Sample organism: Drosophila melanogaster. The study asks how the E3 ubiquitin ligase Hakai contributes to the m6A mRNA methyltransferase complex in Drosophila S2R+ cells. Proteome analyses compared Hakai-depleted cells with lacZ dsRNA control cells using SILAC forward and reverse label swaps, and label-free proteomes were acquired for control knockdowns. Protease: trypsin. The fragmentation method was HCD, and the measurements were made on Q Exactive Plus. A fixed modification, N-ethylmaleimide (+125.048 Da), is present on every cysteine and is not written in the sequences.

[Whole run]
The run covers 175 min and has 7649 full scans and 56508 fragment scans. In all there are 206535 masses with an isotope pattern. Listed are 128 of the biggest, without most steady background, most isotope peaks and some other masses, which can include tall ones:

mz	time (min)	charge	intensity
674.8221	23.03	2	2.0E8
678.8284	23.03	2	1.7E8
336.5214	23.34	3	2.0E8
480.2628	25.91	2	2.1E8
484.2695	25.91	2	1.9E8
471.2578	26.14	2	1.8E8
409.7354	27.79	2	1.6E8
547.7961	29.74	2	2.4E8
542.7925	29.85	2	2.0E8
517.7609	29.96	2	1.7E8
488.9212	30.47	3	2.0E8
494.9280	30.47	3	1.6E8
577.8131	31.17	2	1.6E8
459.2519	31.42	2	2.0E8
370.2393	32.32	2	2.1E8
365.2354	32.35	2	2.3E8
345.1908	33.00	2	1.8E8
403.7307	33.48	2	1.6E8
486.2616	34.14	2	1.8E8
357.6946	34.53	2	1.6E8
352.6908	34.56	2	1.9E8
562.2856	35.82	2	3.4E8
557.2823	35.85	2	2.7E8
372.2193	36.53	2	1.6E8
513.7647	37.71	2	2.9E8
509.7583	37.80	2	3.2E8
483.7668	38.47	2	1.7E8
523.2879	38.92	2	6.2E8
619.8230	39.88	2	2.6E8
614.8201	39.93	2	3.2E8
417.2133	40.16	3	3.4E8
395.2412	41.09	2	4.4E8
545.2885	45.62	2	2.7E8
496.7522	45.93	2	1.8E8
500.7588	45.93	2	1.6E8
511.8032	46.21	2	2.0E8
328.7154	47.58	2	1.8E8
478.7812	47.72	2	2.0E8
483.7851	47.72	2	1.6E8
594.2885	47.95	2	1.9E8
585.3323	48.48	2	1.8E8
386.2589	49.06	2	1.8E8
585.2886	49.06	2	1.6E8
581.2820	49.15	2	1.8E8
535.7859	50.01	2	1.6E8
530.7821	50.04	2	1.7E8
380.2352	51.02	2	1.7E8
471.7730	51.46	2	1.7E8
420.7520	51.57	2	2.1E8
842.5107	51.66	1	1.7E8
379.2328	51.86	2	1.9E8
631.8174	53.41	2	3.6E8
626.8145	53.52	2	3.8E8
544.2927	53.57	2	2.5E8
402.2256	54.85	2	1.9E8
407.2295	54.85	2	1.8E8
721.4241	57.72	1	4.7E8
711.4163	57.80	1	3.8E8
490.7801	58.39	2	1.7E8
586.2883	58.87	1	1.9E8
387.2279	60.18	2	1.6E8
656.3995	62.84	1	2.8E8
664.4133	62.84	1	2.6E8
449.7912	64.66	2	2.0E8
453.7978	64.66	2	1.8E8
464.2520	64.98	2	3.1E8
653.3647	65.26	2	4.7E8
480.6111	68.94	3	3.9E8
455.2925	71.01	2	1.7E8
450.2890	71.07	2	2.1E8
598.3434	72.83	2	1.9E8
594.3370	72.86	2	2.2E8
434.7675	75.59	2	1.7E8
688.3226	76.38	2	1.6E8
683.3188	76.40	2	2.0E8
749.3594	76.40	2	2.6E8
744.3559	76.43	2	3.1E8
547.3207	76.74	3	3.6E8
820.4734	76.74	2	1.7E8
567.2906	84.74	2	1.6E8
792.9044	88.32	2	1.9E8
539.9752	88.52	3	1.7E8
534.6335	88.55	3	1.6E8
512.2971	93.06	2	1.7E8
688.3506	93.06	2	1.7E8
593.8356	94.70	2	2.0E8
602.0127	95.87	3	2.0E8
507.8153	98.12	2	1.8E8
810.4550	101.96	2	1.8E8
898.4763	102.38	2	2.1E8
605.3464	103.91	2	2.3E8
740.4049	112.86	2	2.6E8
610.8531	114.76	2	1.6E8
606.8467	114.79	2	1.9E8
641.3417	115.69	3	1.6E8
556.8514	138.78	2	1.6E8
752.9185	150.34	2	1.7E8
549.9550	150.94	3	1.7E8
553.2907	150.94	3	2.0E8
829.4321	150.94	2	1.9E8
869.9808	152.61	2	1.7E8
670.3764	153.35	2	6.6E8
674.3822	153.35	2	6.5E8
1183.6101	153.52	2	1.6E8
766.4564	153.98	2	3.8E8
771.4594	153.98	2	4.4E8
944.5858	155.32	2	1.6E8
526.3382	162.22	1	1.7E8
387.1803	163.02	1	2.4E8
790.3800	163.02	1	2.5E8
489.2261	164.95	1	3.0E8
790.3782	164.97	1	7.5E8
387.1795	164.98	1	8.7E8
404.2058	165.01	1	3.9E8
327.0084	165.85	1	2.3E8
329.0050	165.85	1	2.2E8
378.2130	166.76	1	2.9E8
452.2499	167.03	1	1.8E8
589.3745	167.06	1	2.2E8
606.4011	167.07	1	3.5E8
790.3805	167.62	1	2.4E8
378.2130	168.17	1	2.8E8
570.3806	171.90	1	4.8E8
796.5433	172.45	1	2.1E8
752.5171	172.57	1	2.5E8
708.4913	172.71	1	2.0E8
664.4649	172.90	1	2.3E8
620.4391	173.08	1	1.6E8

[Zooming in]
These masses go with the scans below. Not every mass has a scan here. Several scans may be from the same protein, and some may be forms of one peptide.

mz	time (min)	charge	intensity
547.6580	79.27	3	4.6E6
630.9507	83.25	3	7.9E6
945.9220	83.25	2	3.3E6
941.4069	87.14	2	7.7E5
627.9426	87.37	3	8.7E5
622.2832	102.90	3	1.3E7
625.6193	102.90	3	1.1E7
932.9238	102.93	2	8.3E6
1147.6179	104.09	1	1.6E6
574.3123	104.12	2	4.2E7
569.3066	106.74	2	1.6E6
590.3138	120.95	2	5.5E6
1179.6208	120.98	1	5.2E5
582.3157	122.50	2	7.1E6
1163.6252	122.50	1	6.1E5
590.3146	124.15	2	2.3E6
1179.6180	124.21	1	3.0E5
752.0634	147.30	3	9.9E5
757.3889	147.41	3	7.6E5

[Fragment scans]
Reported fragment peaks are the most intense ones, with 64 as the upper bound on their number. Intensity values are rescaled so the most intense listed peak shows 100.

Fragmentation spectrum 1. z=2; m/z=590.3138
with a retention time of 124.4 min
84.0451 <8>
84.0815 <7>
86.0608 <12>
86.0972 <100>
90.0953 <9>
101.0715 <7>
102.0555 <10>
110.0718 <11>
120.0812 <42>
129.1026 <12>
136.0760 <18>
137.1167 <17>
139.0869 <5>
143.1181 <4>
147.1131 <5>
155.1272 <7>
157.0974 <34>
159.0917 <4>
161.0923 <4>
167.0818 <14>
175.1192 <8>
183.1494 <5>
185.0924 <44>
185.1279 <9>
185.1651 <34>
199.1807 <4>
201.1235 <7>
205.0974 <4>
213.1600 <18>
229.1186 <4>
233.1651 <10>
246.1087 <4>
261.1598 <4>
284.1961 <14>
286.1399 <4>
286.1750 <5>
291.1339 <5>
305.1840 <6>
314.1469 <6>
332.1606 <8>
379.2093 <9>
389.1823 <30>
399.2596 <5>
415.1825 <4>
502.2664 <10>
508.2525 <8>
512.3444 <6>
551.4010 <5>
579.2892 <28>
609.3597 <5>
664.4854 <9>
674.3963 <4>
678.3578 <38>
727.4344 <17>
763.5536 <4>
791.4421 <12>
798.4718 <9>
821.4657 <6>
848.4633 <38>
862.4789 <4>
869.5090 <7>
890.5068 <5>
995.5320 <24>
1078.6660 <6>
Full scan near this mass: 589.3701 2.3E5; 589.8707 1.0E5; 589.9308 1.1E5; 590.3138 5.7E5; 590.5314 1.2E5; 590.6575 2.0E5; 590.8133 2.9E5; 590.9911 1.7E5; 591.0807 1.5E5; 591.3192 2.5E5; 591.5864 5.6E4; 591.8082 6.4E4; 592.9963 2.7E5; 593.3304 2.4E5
Annotation: immonium E-18 = 84.05, a1 = 86.06, immonium L/I = 86.10, immonium E = 102.06, immonium F = 120.08, a2 = 157.10, b2-18 = 167.08, y1 = 175.12, b2 = 185.09, internal LV-28 = 185.17, internal FG = 205.10, internal LV = 213.16, internal LVA = 284.20, b3-18 = 314.15, b3 = 332.16, y3 = 379.21, b4 = 389.18, b5 = 502.27, y4 = 508.25, y5 = 579.29, y6 = 678.36, y7 = 791.44, y8 = 848.46, y9 = 995.53
Suggested sequence: [Acetyl]-AAFGLVAEGFR (0.85)
Protein: Succinate dehydrogenase [ubiquinone] flavoprotein subunit, mitochondrial (SdhA, Q94523)

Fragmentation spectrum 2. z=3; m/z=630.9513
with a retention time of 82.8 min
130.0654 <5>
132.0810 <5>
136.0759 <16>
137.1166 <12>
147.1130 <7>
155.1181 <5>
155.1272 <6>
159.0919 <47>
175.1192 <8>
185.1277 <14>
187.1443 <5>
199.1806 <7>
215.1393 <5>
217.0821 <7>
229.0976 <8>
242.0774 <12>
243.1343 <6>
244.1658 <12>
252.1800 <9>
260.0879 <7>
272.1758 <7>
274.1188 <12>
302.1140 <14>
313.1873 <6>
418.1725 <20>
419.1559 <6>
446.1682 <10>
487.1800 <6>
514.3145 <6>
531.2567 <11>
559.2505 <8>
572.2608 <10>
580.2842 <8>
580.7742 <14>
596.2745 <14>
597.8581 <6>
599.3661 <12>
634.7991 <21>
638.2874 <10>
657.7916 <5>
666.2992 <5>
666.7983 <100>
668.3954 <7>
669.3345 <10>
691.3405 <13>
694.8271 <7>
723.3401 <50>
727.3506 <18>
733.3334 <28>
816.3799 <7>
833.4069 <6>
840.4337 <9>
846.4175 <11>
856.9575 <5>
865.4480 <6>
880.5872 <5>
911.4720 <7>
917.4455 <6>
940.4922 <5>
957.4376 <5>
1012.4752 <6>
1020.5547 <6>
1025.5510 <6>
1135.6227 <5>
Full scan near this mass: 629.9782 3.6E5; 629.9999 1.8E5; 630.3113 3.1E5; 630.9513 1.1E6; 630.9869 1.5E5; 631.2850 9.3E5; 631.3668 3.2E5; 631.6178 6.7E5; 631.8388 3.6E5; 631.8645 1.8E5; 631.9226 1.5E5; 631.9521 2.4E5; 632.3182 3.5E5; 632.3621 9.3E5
Annotation: immonium Y = 136.08, immonium W = 159.09, y1 = 185.13, b3-18 = 242.08, b3 = 260.09, internal DW-28 = 274.12, internal DW = 302.11, a4 = 418.17, b4 = 446.17, a5 = 531.26, b5 = 559.25, y9-17(2+) = 572.26, y9(2+) = 580.77, y4 = 596.27, y11-64(2+) = 634.80, y10(2+) = 638.29, y11-18(2+) = 657.79, y11(2+) = 666.80, y5-64 = 669.33, y12-64(2+) = 691.34, y12(2+) = 723.34, y5 = 733.33, y13(2+) = 816.38, y6 = 846.42
Suggested sequence: GSDWLGDQDAIHYM[Oxidation]TR[Label:13C(6)15N(4)] (0.99)
Protein: Succinate dehydrogenase [ubiquinone] flavoprotein subunit, mitochondrial (SdhA, Q94523)

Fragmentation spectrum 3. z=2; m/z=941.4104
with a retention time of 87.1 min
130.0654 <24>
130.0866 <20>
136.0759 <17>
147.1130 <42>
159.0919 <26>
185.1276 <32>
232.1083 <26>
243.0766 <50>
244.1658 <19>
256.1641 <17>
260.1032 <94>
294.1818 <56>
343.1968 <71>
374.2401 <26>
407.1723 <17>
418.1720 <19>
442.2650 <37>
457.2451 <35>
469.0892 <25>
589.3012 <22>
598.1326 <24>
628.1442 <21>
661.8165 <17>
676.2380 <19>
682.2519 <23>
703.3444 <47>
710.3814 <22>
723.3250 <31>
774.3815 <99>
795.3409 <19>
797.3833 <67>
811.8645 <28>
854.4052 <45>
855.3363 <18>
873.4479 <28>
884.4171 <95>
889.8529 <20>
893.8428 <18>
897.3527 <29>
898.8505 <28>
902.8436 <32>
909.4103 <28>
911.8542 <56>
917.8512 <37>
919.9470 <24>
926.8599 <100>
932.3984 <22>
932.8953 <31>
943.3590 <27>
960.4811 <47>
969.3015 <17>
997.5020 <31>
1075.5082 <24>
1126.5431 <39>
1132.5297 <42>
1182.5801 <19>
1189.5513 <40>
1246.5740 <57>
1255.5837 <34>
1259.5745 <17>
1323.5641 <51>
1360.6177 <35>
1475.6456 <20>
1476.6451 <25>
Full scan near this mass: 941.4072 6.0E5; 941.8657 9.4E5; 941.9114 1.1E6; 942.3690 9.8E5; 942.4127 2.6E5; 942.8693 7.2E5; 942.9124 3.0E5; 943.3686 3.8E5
Annotation: immonium Y = 136.08, immonium W = 159.09, y5 = 723.33, y13(2+) = 811.86, p-64(2+) = 909.41, p-18(2+) = 932.40, p-17(2+) = 932.90, y11 = 1323.56
Suggested sequence: GSDWLGDQ[Deamidated]DAIHYM[Oxidation]TR (0.30)
Protein: Succinate dehydrogenase [ubiquinone] flavoprotein subunit, mitochondrial (SdhA, Q94523), if the peptide is right

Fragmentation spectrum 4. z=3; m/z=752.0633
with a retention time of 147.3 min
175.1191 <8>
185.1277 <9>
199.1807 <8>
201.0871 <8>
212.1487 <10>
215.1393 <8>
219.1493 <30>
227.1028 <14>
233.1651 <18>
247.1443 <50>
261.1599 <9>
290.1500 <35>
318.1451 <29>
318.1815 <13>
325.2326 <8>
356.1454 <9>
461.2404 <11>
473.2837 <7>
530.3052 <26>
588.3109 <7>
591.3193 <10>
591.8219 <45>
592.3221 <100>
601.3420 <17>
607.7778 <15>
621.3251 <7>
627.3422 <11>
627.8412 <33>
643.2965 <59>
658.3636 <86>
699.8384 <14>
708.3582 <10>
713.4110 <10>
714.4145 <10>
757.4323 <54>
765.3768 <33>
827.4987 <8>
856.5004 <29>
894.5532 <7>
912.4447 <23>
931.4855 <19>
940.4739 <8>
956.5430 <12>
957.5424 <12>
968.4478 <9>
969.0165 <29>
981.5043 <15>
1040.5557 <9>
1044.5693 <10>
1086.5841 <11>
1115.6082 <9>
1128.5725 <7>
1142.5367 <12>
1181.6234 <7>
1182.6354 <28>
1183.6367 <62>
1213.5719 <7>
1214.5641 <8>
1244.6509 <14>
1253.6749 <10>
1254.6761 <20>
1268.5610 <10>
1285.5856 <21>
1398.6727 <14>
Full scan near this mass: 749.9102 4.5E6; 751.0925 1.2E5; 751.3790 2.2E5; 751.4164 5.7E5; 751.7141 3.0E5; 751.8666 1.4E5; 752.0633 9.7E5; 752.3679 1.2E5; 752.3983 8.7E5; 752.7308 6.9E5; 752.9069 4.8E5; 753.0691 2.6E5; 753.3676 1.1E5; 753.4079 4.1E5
Annotation: y1 = 175.12, a2 = 290.15, b2 = 318.15, y5 = 473.28, y6 = 530.31, y7 = 601.34, b10(2+) = 607.78, b11(2+) = 643.30, y8 = 658.36, b12(2+) = 699.84, y9 = 757.43, y10 = 856.50, y20(2+) = 969.02, b11-17 = 1268.56, b11 = 1285.59, b12 = 1398.67
Suggested sequence: [Delta:H(2)C(2)]-QYPVVDHAYDAIVVGAGGAGLR (0.40)
Protein: Succinate dehydrogenase [ubiquinone] flavoprotein subunit, mitochondrial (SdhA, Q94523), if the peptide is right

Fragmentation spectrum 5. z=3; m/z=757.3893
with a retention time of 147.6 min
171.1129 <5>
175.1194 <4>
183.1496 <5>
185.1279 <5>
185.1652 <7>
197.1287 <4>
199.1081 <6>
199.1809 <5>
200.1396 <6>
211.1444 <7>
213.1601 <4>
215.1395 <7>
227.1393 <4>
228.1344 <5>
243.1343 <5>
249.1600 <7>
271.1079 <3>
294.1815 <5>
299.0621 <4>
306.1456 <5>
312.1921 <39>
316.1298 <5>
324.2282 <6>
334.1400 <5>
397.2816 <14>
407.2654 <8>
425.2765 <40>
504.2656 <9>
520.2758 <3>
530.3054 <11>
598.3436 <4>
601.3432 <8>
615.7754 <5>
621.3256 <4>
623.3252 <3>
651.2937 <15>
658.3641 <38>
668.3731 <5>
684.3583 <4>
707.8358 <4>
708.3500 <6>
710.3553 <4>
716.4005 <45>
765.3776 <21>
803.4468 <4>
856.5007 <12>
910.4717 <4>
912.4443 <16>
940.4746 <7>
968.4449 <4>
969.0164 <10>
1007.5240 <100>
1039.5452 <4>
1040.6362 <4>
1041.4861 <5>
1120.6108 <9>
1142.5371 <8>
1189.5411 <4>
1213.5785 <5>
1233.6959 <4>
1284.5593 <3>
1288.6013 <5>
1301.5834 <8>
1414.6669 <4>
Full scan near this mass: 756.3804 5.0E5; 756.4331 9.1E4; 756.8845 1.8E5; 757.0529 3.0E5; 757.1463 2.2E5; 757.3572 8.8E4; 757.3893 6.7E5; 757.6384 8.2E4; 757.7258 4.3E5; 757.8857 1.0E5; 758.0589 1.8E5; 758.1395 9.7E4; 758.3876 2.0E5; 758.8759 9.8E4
Annotation: y1 = 175.12, internal VGA = 228.13, a2 = 306.15, b2-18 = 316.13, b2 = 334.14, y6 = 530.31, y7 = 601.34, b10(2+) = 615.78, b11(2+) = 651.29, y8 = 658.36, b12(2+) = 707.84, y10 = 856.50, y20(2+) = 969.02, b11-17 = 1284.56, b11 = 1301.58, b12 = 1414.67
Suggested sequence: [Acetyl]-QYPVVDHAYDAIVVGAGGAGLR (0.40)
Protein: Succinate dehydrogenase [ubiquinone] flavoprotein subunit, mitochondrial (SdhA, Q94523), if the peptide is right

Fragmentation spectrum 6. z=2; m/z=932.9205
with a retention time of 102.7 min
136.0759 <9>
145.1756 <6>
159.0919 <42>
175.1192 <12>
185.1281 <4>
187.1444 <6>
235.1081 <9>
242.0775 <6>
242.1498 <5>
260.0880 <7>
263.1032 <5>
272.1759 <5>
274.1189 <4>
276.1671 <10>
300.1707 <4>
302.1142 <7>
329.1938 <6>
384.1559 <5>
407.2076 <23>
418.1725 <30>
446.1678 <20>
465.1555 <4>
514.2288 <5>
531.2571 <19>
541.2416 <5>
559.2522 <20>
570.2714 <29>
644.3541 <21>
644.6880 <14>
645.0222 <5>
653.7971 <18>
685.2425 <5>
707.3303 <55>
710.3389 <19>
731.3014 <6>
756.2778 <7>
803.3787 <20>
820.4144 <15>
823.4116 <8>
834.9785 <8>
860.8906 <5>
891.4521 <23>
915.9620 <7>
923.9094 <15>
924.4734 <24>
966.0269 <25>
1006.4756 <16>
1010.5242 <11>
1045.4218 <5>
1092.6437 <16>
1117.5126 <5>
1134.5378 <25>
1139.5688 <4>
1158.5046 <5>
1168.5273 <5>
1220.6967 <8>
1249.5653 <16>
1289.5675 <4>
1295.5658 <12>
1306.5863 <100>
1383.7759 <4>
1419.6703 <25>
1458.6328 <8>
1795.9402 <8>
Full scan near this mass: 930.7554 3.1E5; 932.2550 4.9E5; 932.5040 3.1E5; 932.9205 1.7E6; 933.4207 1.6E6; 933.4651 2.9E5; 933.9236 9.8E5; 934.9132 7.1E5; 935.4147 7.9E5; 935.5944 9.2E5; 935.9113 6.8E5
Compared with scan 2, the neutral mass is about 26.01 Da lighter. The peaks in common include that scan's b3, b4 and b5. Moved by the same mass, divided by the ion's charge: that scan's y4 to 570.27, y5 to 707.33, y6 to 820.41, y11(2+) to 653.80, y12(2+) to 710.34.
Annotation: immonium Y = 136.08, immonium W = 159.09, y1 = 175.12, internal AI = 185.13, b3-18 = 242.08, b3 = 260.09, internal WL-28 = 272.18, internal DW-28 = 274.12, y2 = 276.17, internal WL = 300.17, internal DW = 302.11, y3 = 407.21, a4 = 418.17, b4 = 446.17, a5 = 531.26, b5-18 = 541.24, b5 = 559.25, y4 = 570.27, y11(2+) = 653.80, y5 = 707.33, y12(2+) = 710.34, b7 = 731.30, y13(2+) = 803.38, y6 = 820.41, y14(2+) = 860.89, y7 = 891.45, p-18(2+) = 923.91, y8 = 1006.48, b10 = 1045.42, y9-17 = 1117.51, y9 = 1134.54, b11 = 1158.50, y10 = 1249.57, y11-17 = 1289.57, b12 = 1295.57, y11 = 1306.59, y12 = 1419.67, b13 = 1458.63
Suggested sequence: GSDWLGDQDAIHYMTR (0.99)
Protein: Succinate dehydrogenase [ubiquinone] flavoprotein subunit, mitochondrial (SdhA, Q94523)
Likely also present: GYYLQATEDPSYFPGR (2+), giving y3 = 329.19, b3 = 384.16, y7 = 823.41, y10 = 1168.53

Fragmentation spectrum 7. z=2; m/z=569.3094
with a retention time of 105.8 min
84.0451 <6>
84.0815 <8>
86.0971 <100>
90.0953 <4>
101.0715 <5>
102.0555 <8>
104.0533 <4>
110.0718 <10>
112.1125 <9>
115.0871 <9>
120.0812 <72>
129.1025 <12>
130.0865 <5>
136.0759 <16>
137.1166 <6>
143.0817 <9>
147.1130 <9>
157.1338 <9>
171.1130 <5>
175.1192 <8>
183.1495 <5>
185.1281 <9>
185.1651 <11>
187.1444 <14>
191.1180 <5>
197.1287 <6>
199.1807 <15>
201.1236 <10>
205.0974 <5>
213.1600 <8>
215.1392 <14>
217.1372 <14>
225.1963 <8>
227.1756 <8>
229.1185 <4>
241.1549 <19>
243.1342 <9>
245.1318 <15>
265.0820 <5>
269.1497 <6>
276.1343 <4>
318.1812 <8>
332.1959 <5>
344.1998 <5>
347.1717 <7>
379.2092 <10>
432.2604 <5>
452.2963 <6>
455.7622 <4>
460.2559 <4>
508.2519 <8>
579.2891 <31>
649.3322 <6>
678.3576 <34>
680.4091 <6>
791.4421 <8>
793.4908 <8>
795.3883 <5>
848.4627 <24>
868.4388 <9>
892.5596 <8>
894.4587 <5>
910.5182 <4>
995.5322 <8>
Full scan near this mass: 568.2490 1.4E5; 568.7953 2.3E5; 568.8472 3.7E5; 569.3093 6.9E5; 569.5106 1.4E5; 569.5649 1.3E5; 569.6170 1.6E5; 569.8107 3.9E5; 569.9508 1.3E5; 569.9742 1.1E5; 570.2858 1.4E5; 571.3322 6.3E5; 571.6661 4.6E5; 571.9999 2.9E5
Against scan 1, this peptide measures about 42.01 Da lighter. The peaks in common include scan 1's y1, y3, y4, y5, y6, y7, y8 and y9. Shifted by that mass: scan 1's b2 to 143.08, b4 to 347.17, b5 to 460.26.
Annotation: immonium E-18 = 84.05, immonium L/I = 86.10, immonium E = 102.06, a2 = 115.09, immonium F = 120.08, b2 = 143.08, internal GL = 171.11, y1 = 175.12, internal LV-28 = 185.17, internal FG = 205.10, internal LV = 213.16, internal AFG = 276.13, internal FGL = 318.18, b4 = 347.17, y3 = 379.21, a5 = 432.26, b5 = 460.26, y4 = 508.25, y5 = 579.29, y6 = 678.36, y7 = 791.44, y8 = 848.46, y9 = 995.53
Suggested sequence: AAFGLVAEGFR (0.99)
Protein: Succinate dehydrogenase [ubiquinone] flavoprotein subunit, mitochondrial (SdhA, Q94523)

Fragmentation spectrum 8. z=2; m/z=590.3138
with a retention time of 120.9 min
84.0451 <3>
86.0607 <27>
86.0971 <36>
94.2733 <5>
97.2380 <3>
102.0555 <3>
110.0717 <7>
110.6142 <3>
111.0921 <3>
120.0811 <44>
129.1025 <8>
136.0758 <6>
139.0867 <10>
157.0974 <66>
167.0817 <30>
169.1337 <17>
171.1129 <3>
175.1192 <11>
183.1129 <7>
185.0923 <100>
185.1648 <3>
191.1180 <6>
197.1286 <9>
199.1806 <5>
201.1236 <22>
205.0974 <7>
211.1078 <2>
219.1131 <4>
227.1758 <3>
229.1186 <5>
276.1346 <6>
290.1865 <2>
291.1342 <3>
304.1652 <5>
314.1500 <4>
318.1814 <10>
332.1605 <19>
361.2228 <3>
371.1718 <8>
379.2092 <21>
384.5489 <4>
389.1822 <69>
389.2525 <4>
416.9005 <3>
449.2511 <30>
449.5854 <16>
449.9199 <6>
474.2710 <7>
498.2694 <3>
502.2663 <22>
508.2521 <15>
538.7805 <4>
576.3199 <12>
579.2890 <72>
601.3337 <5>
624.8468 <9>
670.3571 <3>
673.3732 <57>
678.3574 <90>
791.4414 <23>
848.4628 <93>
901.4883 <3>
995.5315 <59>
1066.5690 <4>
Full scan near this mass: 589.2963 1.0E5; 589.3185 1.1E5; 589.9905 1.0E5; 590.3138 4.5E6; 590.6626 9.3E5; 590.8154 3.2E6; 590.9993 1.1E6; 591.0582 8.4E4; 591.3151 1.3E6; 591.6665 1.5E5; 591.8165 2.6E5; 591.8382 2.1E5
Same precursor as scan 1, but 4 min earlier. The peaks in common include that scan's y1, y3, y4, y5, y6, y7, y8 and y9.
Annotation: immonium E-18 = 84.05, a1 = 86.06, immonium L/I = 86.10, immonium E = 102.06, immonium F = 120.08, a2 = 157.10, b2-18 = 167.08, internal GL = 171.11, y1 = 175.12, b2 = 185.09, internal AF-28 = 191.12, internal FG = 205.10, internal AF = 219.11, internal AFG = 276.13, a3 = 304.17, b3-18 = 314.15, internal FGL = 318.18, b3 = 332.16, b4-18 = 371.17, y3 = 379.21, b4 = 389.18, a5 = 474.27, y9(2+) = 498.27, b5 = 502.27, y4 = 508.25, y5 = 579.29, b6 = 601.33, y6 = 678.36, y7 = 791.44, y8 = 848.46, y9 = 995.53, y10 = 1066.57
Suggested sequence: [Acetyl]-AAFGLVAEGFR (0.85)
Protein: Succinate dehydrogenase [ubiquinone] flavoprotein subunit, mitochondrial (SdhA, Q94523)

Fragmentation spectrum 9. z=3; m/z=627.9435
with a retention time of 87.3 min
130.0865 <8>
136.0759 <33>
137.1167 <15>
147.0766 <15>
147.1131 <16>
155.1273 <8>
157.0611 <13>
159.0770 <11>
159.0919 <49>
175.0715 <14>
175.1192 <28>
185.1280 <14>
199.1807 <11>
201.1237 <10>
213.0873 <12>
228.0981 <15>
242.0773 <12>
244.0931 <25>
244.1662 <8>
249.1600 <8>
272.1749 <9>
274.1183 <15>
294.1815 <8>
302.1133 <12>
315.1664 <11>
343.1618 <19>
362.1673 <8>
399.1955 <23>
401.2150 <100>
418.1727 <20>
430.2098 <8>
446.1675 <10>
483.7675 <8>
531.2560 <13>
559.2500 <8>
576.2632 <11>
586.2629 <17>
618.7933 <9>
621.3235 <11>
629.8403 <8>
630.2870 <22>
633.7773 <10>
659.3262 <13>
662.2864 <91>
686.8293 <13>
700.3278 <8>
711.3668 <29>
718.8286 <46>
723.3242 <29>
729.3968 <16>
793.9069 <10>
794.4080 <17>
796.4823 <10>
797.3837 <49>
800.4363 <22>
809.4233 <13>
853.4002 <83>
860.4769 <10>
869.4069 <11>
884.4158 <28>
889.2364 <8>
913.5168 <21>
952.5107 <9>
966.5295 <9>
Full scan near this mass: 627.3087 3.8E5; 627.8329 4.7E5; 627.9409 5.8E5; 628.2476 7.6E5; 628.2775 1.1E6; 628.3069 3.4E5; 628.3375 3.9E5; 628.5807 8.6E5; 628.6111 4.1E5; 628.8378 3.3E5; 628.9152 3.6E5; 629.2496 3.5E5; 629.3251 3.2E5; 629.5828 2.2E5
Relative to scan 2, the neutral mass is about 9.02 Da lighter. Shared peaks include scan 2's b4 and b5. Moved by the same mass, divided by the ion's charge: scan 2's y9(2+) to 576.26, y10(2+) to 633.78, y11(2+) to 662.29, y12(2+) to 718.83.
Annotation: immonium Y = 136.08, immonium W = 159.09, y1 = 175.12, b3-18 = 242.08, y5(2+) = 362.17, a4 = 418.17, b4 = 446.17, a5 = 531.26, b5 = 559.25, y9(2+) = 576.26, y4 = 586.26, y11-64(2+) = 630.29, y10(2+) = 633.78, y5-64 = 659.33, y11(2+) = 662.29, y12-64(2+) = 686.83, y12(2+) = 718.83, y5 = 723.32
Suggested sequence: GSDWLGDQ[Deamidated]DAIHYM[Oxidation]TR (0.85)
Protein: Succinate dehydrogenase [ubiquinone] flavoprotein subunit, mitochondrial (SdhA, Q94523)

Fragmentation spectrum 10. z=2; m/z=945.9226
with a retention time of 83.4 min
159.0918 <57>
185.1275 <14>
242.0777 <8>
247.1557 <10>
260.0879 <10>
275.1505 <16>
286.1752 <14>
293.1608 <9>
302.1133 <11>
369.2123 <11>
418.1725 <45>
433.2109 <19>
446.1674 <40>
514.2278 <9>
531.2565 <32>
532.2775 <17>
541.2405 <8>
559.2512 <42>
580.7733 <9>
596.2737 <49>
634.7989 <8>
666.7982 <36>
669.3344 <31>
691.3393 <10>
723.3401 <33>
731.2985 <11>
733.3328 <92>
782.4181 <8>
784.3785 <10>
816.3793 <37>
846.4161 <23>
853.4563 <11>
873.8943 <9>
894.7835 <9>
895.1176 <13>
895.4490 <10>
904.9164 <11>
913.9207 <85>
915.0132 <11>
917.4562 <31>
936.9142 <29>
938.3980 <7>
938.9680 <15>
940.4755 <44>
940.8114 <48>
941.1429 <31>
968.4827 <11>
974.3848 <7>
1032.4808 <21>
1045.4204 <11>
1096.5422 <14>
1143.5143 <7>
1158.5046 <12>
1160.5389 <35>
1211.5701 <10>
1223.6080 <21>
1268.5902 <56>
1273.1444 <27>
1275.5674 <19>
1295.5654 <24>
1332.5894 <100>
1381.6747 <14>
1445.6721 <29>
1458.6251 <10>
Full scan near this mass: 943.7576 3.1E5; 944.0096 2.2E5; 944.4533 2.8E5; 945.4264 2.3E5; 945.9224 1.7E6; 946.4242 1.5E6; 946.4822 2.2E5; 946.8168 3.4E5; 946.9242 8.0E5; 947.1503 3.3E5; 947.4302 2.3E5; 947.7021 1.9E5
Same neutral mass as scan 2, in a different charge state. Shared peaks include scan 2's y1, y4, y5, y6, y9(2+), y11(2+), y12(2+) and y13(2+).
Annotation: immonium W = 159.09, y1 = 185.13, b3-18 = 242.08, b3 = 260.09, y2 = 286.18, internal DW = 302.11, y3-64 = 369.21, a4 = 418.17, y3 = 433.21, b4 = 446.17, a5 = 531.26, y4-64 = 532.28, b5-18 = 541.24, b5 = 559.25, y9(2+) = 580.77, y4 = 596.27, y11-64(2+) = 634.80, y11(2+) = 666.80, y5-64 = 669.33, y12-64(2+) = 691.34, y12(2+) = 723.34, b7 = 731.30, y5 = 733.33, y6-64 = 782.42, y13-64(2+) = 784.38, y13(2+) = 816.38, y6 = 846.42, y7-64 = 853.46, y14(2+) = 873.89, p-64(2+) = 913.92, y7 = 917.46, p-18(2+) = 936.91, y8-64 = 968.48, b9 = 974.38, y8 = 1032.48, b10 = 1045.42, y9-64 = 1096.54, y9-17 = 1143.51, b11 = 1158.50, y9 = 1160.54, y10-64 = 1211.57, y11-64 = 1268.59, y10 = 1275.57, b12 = 1295.57, y11 = 1332.59, y12-64 = 1381.67, y12 = 1445.67, b13 = 1458.63
Suggested sequence: GSDWLGDQDAIHYM[Oxidation]TR[Label:13C(6)15N(4)] (0.99)
Protein: Succinate dehydrogenase [ubiquinone] flavoprotein subunit, mitochondrial (SdhA, Q94523)

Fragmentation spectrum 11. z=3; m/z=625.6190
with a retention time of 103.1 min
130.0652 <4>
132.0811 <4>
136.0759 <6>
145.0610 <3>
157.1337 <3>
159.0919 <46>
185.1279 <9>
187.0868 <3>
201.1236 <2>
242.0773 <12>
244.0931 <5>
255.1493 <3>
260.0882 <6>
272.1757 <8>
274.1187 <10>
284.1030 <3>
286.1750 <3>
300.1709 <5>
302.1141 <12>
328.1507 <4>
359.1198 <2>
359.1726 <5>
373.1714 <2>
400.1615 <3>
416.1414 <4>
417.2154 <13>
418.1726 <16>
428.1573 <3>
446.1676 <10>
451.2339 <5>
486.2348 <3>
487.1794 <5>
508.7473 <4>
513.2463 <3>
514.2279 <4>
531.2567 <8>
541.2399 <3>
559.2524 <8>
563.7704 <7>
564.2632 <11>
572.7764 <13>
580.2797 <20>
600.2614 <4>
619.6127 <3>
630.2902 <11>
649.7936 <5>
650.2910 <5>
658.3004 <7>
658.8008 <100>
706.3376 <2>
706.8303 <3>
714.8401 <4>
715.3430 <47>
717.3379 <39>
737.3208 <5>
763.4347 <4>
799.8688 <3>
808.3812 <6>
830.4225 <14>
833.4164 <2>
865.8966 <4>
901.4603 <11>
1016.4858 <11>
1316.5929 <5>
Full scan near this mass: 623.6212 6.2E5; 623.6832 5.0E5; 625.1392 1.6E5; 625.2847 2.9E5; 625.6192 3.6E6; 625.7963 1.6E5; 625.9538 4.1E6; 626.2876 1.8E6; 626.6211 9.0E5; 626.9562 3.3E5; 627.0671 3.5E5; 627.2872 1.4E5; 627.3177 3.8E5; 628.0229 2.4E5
Compared with scan 6, the neutral mass is about 10.01 Da heavier. Recurring here: scan 6's b3, b4 and b5. Shifted by that mass: that scan's y1 to 185.13, y2 to 286.18, y3 to 417.22, y4 to 580.28, y5 to 717.34.
Annotation: immonium Y = 136.08, b2 = 145.06, immonium W = 159.09, y1 = 185.13, b3-18 = 242.08, internal DQ = 244.09, b3 = 260.09, internal WL-28 = 272.18, internal DW-28 = 274.12, y2 = 286.18, internal WL = 300.17, internal DW = 302.11, internal DQD = 359.12, y5(2+) = 359.17, internal GDQD = 416.14, y3 = 417.22, a4 = 418.17, b4-18 = 428.16, b4 = 446.17, y7(2+) = 451.23, y8(2+) = 508.75, a5 = 531.26, b5-18 = 541.24, b5 = 559.25, y9-18(2+) = 563.77, y9-17(2+) = 564.26, y9(2+) = 572.78, y4 = 580.28, p-18(3+) = 619.61, y10(2+) = 630.29, y11-18(2+) = 649.79, y11-17(2+) = 650.29, y11(2+) = 658.80, y12-18(2+) = 706.34, y12-17(2+) = 706.83, y12(2+) = 715.34, y5 = 717.34, y13-17(2+) = 799.87, y13(2+) = 808.38, y6 = 830.42, y14(2+) = 865.90, y7 = 901.46, y8 = 1016.49, y11 = 1316.59
Suggested sequence: GSDWLGDQDAIHYMTR[Label:13C(6)15N(4)] (0.99)
Protein: Succinate dehydrogenase [ubiquinone] flavoprotein subunit, mitochondrial (SdhA, Q94523)

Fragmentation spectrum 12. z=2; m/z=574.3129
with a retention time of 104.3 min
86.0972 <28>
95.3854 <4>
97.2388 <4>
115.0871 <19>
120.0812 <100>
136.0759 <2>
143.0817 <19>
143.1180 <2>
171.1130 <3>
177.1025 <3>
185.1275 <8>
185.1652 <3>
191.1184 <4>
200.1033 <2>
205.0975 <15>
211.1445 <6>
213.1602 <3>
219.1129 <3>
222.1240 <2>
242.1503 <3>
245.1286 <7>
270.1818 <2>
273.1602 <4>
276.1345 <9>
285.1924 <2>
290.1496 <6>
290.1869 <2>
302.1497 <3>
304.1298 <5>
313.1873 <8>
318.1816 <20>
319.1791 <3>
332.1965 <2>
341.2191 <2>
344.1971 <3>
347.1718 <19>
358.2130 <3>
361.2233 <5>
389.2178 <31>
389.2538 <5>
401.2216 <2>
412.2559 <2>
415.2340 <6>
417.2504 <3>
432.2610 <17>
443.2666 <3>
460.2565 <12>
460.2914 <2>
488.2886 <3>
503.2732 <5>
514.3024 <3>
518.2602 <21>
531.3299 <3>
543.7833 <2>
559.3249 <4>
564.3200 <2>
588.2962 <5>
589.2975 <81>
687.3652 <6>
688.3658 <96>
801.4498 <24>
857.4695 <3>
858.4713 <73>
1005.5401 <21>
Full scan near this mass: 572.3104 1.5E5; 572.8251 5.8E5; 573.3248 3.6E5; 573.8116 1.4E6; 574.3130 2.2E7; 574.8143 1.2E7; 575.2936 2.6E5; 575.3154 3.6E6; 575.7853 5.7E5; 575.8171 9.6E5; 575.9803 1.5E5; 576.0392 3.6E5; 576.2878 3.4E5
Against scan 7, this peptide measures about 10.01 Da heavier. The peaks in common include scan 7's b2, b4 and b5. Shifted by that mass: scan 7's y1 to 185.13, y3 to 389.22, y4 to 518.26, y5 to 589.30, y6 to 688.37.
Annotation: immonium L/I = 86.10, a2 = 115.09, immonium F = 120.08, b2 = 143.08, internal GL-28 = 143.12, internal GL = 171.11, internal FG-28 = 177.10, y1 = 185.13, internal LV-28 = 185.17, internal AF-28 = 191.12, internal FG = 205.10, internal LV = 213.16, internal AF = 219.11, internal GLV = 270.18, internal AFG = 276.13, b3 = 290.15, internal FGL = 318.18, a4 = 319.18, y2 = 332.20, internal GLVA = 341.22, b4 = 347.17, y3 = 389.22, internal FGLV = 417.25, a5 = 432.26, b5 = 460.26, y9(2+) = 503.27, y4 = 518.26, a6 = 531.33, b6 = 559.32, y5 = 589.30, y6 = 688.37, y7 = 801.45, y8 = 858.47, y9 = 1005.54
Suggested sequence: AAFGLVAEGFR[Label:13C(6)15N(4)] (0.99)
Protein: Succinate dehydrogenase [ubiquinone] flavoprotein subunit, mitochondrial (SdhA, Q94523)

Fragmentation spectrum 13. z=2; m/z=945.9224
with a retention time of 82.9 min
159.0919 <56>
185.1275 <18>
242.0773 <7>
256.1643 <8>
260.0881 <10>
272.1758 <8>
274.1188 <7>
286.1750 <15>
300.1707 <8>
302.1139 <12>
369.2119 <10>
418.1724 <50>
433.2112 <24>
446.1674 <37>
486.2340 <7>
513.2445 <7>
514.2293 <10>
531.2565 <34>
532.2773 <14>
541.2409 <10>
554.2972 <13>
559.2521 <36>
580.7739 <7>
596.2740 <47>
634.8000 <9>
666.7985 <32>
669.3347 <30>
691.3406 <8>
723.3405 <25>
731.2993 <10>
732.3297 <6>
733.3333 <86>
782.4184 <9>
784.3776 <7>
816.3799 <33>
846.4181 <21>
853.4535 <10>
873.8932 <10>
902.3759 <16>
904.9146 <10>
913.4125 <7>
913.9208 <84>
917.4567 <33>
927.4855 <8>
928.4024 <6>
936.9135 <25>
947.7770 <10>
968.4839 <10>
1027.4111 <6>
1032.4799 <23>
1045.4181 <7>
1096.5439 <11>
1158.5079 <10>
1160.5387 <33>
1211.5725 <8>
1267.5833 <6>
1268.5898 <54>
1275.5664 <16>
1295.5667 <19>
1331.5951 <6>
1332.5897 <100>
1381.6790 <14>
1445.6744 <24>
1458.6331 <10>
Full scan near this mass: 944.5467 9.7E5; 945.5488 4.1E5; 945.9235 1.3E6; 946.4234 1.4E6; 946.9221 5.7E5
Same precursor as scan 10 and at about the same time. Recurring here: that scan's y9(2+), y10, y11, y11(2+), y12, y12(2+), y13(2+) and y14(2+).
Annotation: immonium W = 159.09, y1 = 185.13, b3-18 = 242.08, b3 = 260.09, internal WL-28 = 272.18, internal DW-28 = 274.12, y2 = 286.18, internal WL = 300.17, internal DW = 302.11, y3-64 = 369.21, a4 = 418.17, y3 = 433.21, b4 = 446.17, a5 = 531.26, y4-64 = 532.28, b5-18 = 541.24, b5 = 559.25, y9(2+) = 580.77, y4 = 596.27, y11-64(2+) = 634.80, y11(2+) = 666.80, y5-64 = 669.33, y12-64(2+) = 691.34, y12(2+) = 723.34, b7 = 731.30, y5 = 733.33, y6-64 = 782.42, y13-64(2+) = 784.38, y13(2+) = 816.38, y6 = 846.42, y7-64 = 853.45, y14(2+) = 873.89, p-64(2+) = 913.92, y7 = 917.46, p-18(2+) = 936.91, y8-64 = 968.48, b10-18 = 1027.41, y8 = 1032.48, b10 = 1045.42, y9-64 = 1096.54, b11 = 1158.51, y9 = 1160.54, y10-64 = 1211.57, y11-64 = 1268.59, y10 = 1275.57, b12 = 1295.57, y11 = 1332.59, y12-64 = 1381.68, y12 = 1445.67, b13 = 1458.63
Suggested sequence: GSDWLGDQDAIHYM[Oxidation]TR[Label:13C(6)15N(4)] (0.99)
Protein: Succinate dehydrogenase [ubiquinone] flavoprotein subunit, mitochondrial (SdhA, Q94523)

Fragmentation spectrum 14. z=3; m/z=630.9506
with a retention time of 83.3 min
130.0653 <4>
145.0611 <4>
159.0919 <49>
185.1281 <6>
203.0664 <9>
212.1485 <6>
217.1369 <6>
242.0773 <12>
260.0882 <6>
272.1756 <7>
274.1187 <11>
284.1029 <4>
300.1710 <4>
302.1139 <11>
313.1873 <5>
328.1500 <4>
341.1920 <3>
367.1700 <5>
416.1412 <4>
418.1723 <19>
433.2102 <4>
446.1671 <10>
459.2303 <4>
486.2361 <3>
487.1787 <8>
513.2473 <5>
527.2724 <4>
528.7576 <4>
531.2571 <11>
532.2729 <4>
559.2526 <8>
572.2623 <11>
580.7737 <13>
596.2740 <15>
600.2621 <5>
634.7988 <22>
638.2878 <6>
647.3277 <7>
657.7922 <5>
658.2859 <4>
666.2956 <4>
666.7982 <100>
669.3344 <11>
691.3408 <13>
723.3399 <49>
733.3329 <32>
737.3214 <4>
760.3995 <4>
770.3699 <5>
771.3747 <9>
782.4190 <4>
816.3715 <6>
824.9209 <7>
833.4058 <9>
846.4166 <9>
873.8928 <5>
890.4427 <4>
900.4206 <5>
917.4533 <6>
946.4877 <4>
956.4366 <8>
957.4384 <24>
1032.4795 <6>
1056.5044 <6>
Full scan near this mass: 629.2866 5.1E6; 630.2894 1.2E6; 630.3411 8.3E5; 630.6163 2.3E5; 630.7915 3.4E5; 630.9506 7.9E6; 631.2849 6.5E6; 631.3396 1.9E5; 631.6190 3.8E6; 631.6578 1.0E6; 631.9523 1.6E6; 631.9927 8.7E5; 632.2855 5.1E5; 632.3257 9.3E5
The same neutral mass as scan 13, at another charge and at about the same time. Recurring here: scan 13's y5, y6, y7, y8, y9(2+), y11(2+), y12(2+) and y14(2+).
Annotation: b2 = 145.06, immonium W = 159.09, y1 = 185.13, internal SD = 203.07, b3-18 = 242.08, b3 = 260.09, internal WL-28 = 272.18, internal DW-28 = 274.12, internal WL = 300.17, internal DW = 302.11, y5(2+) = 367.17, internal GDQD = 416.14, a4 = 418.17, y3 = 433.21, b4 = 446.17, y7(2+) = 459.23, a5 = 531.26, y4-64 = 532.27, b5 = 559.25, y9-17(2+) = 572.26, y9(2+) = 580.77, y4 = 596.27, y11-64(2+) = 634.80, y10(2+) = 638.29, y11-18(2+) = 657.79, y11-17(2+) = 658.29, y11(2+) = 666.80, y5-64 = 669.33, y12-64(2+) = 691.34, y12(2+) = 723.34, y5 = 733.33, y6-64 = 782.42, y6 = 846.42, y14(2+) = 873.89, y7-17 = 900.42, y7 = 917.45, y8 = 1032.48
Suggested sequence: GSDWLGDQDAIHYM[Oxidation]TR[Label:13C(6)15N(4)] (0.99)
Protein: Succinate dehydrogenase [ubiquinone] flavoprotein subunit, mitochondrial (SdhA, Q94523)

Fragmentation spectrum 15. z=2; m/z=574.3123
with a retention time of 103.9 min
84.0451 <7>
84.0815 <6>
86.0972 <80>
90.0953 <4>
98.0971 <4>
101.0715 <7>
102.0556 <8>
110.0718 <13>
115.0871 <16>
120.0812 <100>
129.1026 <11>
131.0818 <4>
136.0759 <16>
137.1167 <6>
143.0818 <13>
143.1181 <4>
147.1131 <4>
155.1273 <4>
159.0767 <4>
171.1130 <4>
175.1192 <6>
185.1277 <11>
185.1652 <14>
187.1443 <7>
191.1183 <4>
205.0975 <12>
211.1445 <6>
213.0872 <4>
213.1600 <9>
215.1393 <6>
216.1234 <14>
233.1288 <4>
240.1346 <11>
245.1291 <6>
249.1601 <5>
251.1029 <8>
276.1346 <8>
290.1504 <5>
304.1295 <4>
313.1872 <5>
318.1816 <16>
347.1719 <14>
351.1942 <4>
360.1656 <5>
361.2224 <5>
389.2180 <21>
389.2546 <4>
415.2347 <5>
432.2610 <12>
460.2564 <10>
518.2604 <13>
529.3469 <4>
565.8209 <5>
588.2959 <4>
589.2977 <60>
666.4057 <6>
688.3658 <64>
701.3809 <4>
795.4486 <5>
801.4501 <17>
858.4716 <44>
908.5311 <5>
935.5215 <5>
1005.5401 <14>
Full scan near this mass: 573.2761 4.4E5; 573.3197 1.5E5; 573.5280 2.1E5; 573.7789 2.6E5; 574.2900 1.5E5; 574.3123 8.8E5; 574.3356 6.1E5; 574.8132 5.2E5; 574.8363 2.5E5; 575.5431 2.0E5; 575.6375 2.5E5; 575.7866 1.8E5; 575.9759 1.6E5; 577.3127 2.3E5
Same precursor as scan 12 and at about the same time. Recurring here: that scan's y1, y3, y4, y5, y6, y7, y8 and y9.
Annotation: immonium E-18 = 84.05, immonium L/I = 86.10, immonium E = 102.06, a2 = 115.09, immonium F = 120.08, b2 = 143.08, internal GL-28 = 143.12, internal GL = 171.11, y1 = 185.13, internal LV-28 = 185.17, internal FG = 205.10, internal LV = 213.16, internal AFG = 276.13, b3 = 290.15, internal FGL = 318.18, b4 = 347.17, y3 = 389.22, a5 = 432.26, b5 = 460.26, y4 = 518.26, y5 = 589.30, y6 = 688.37, y7 = 801.45, y8 = 858.47, y9 = 1005.54
Suggested sequence: AAFGLVAEGFR[Label:13C(6)15N(4)] (0.99)
Protein: Succinate dehydrogenase [ubiquinone] flavoprotein subunit, mitochondrial (SdhA, Q94523)

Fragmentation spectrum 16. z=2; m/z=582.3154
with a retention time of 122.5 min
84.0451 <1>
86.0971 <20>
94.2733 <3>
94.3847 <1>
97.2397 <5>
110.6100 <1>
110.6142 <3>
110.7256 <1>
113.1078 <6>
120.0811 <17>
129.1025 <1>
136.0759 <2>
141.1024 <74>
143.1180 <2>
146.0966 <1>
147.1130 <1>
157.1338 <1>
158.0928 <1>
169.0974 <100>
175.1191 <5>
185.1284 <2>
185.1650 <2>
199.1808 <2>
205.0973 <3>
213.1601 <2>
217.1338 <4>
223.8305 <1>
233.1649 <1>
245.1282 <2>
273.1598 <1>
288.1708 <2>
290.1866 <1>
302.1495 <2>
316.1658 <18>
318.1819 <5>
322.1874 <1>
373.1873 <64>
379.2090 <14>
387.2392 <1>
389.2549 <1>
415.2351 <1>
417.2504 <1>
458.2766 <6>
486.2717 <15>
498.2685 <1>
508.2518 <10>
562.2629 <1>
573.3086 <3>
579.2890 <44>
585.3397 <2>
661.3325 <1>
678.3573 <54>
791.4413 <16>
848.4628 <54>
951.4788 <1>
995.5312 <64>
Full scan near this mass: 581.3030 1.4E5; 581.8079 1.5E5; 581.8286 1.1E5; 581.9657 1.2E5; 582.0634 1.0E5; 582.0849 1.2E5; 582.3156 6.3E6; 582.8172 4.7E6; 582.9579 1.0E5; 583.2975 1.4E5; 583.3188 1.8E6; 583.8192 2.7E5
Compared with scan 7, this peptide measures about 26.01 Da heavier. Recurring here: scan 7's y1, y3, y4, y5, y6, y7, y8 and y9. Moved by the same mass: that scan's b2 to 169.10, b4 to 373.19, b5 to 486.27.
Annotation: immonium E-18 = 84.05, immonium L/I = 86.10, immonium F = 120.08, a2 = 141.10, y1-17 = 158.09, b2 = 169.10, y1 = 175.12, internal LV-28 = 185.17, internal FG = 205.10, internal LV = 213.16, a3 = 288.17, b3 = 316.17, internal FGL = 318.18, y2 = 322.19, b4 = 373.19, y3 = 379.21, internal FGLV = 417.25, a5 = 458.28, b5 = 486.27, y9(2+) = 498.27, y4 = 508.25, y5-17 = 562.26, p-18(2+) = 573.31, y5 = 579.29, b6 = 585.34, y6-17 = 661.33, y6 = 678.36, y7 = 791.44, y8 = 848.46, y9 = 995.53
Suggested sequence: [Delta:H(2)C(2)]-AAFGLVAEGFR (0.90)
Protein: Succinate dehydrogenase [ubiquinone] flavoprotein subunit, mitochondrial (SdhA, Q94523)

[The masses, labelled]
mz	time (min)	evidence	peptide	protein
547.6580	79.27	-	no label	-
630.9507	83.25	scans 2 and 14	GSDWLGDQDAIHYM[Oxidation]TR[Label:13C(6)15N(4)]	SdhA
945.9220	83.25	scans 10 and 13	GSDWLGDQDAIHYM[Oxidation]TR[Label:13C(6)15N(4)]	SdhA
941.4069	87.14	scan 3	GSDWLGDQ[Deamidated]DAIHYM[Oxidation]TR (only a guess)	SdhA, if the peptide is right
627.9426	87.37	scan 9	GSDWLGDQ[Deamidated]DAIHYM[Oxidation]TR	SdhA
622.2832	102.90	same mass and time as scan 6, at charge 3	GSDWLGDQDAIHYMTR	SdhA
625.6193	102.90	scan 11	GSDWLGDQDAIHYMTR[Label:13C(6)15N(4)]	SdhA
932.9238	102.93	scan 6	GSDWLGDQDAIHYMTR	SdhA
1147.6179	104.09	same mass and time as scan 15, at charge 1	AAFGLVAEGFR[Label:13C(6)15N(4)]	SdhA
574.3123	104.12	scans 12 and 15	AAFGLVAEGFR[Label:13C(6)15N(4)]	SdhA
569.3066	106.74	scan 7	AAFGLVAEGFR	SdhA
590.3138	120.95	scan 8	[Acetyl]-AAFGLVAEGFR	SdhA
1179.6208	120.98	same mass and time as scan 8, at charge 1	[Acetyl]-AAFGLVAEGFR	SdhA
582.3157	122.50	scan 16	[Delta:H(2)C(2)]-AAFGLVAEGFR	SdhA
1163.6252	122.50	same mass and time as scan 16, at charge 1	[Delta:H(2)C(2)]-AAFGLVAEGFR	SdhA
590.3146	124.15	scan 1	[Acetyl]-AAFGLVAEGFR	SdhA
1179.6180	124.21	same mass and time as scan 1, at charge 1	[Acetyl]-AAFGLVAEGFR	SdhA
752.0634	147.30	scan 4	[Delta:H(2)C(2)]-QYPVVDHAYDAIVVGAGGAGLR (only a guess)	SdhA, if the peptide is right
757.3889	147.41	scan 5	[Acetyl]-QYPVVDHAYDAIVVGAGGAGLR (only a guess)	SdhA, if the peptide is right

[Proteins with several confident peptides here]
- Scans 1, 2, 6, 7, 8, 9, 10, 11, 12, 13, 14, 15 and 16: 2 peptides of Succinate dehydrogenase [ubiquinone] flavoprotein subunit, mitochondrial (SdhA, Q94523). These scans cover residues 73-83 and 126-141 of its 661 residues. Scans 3, 4 and 5 may belong here too.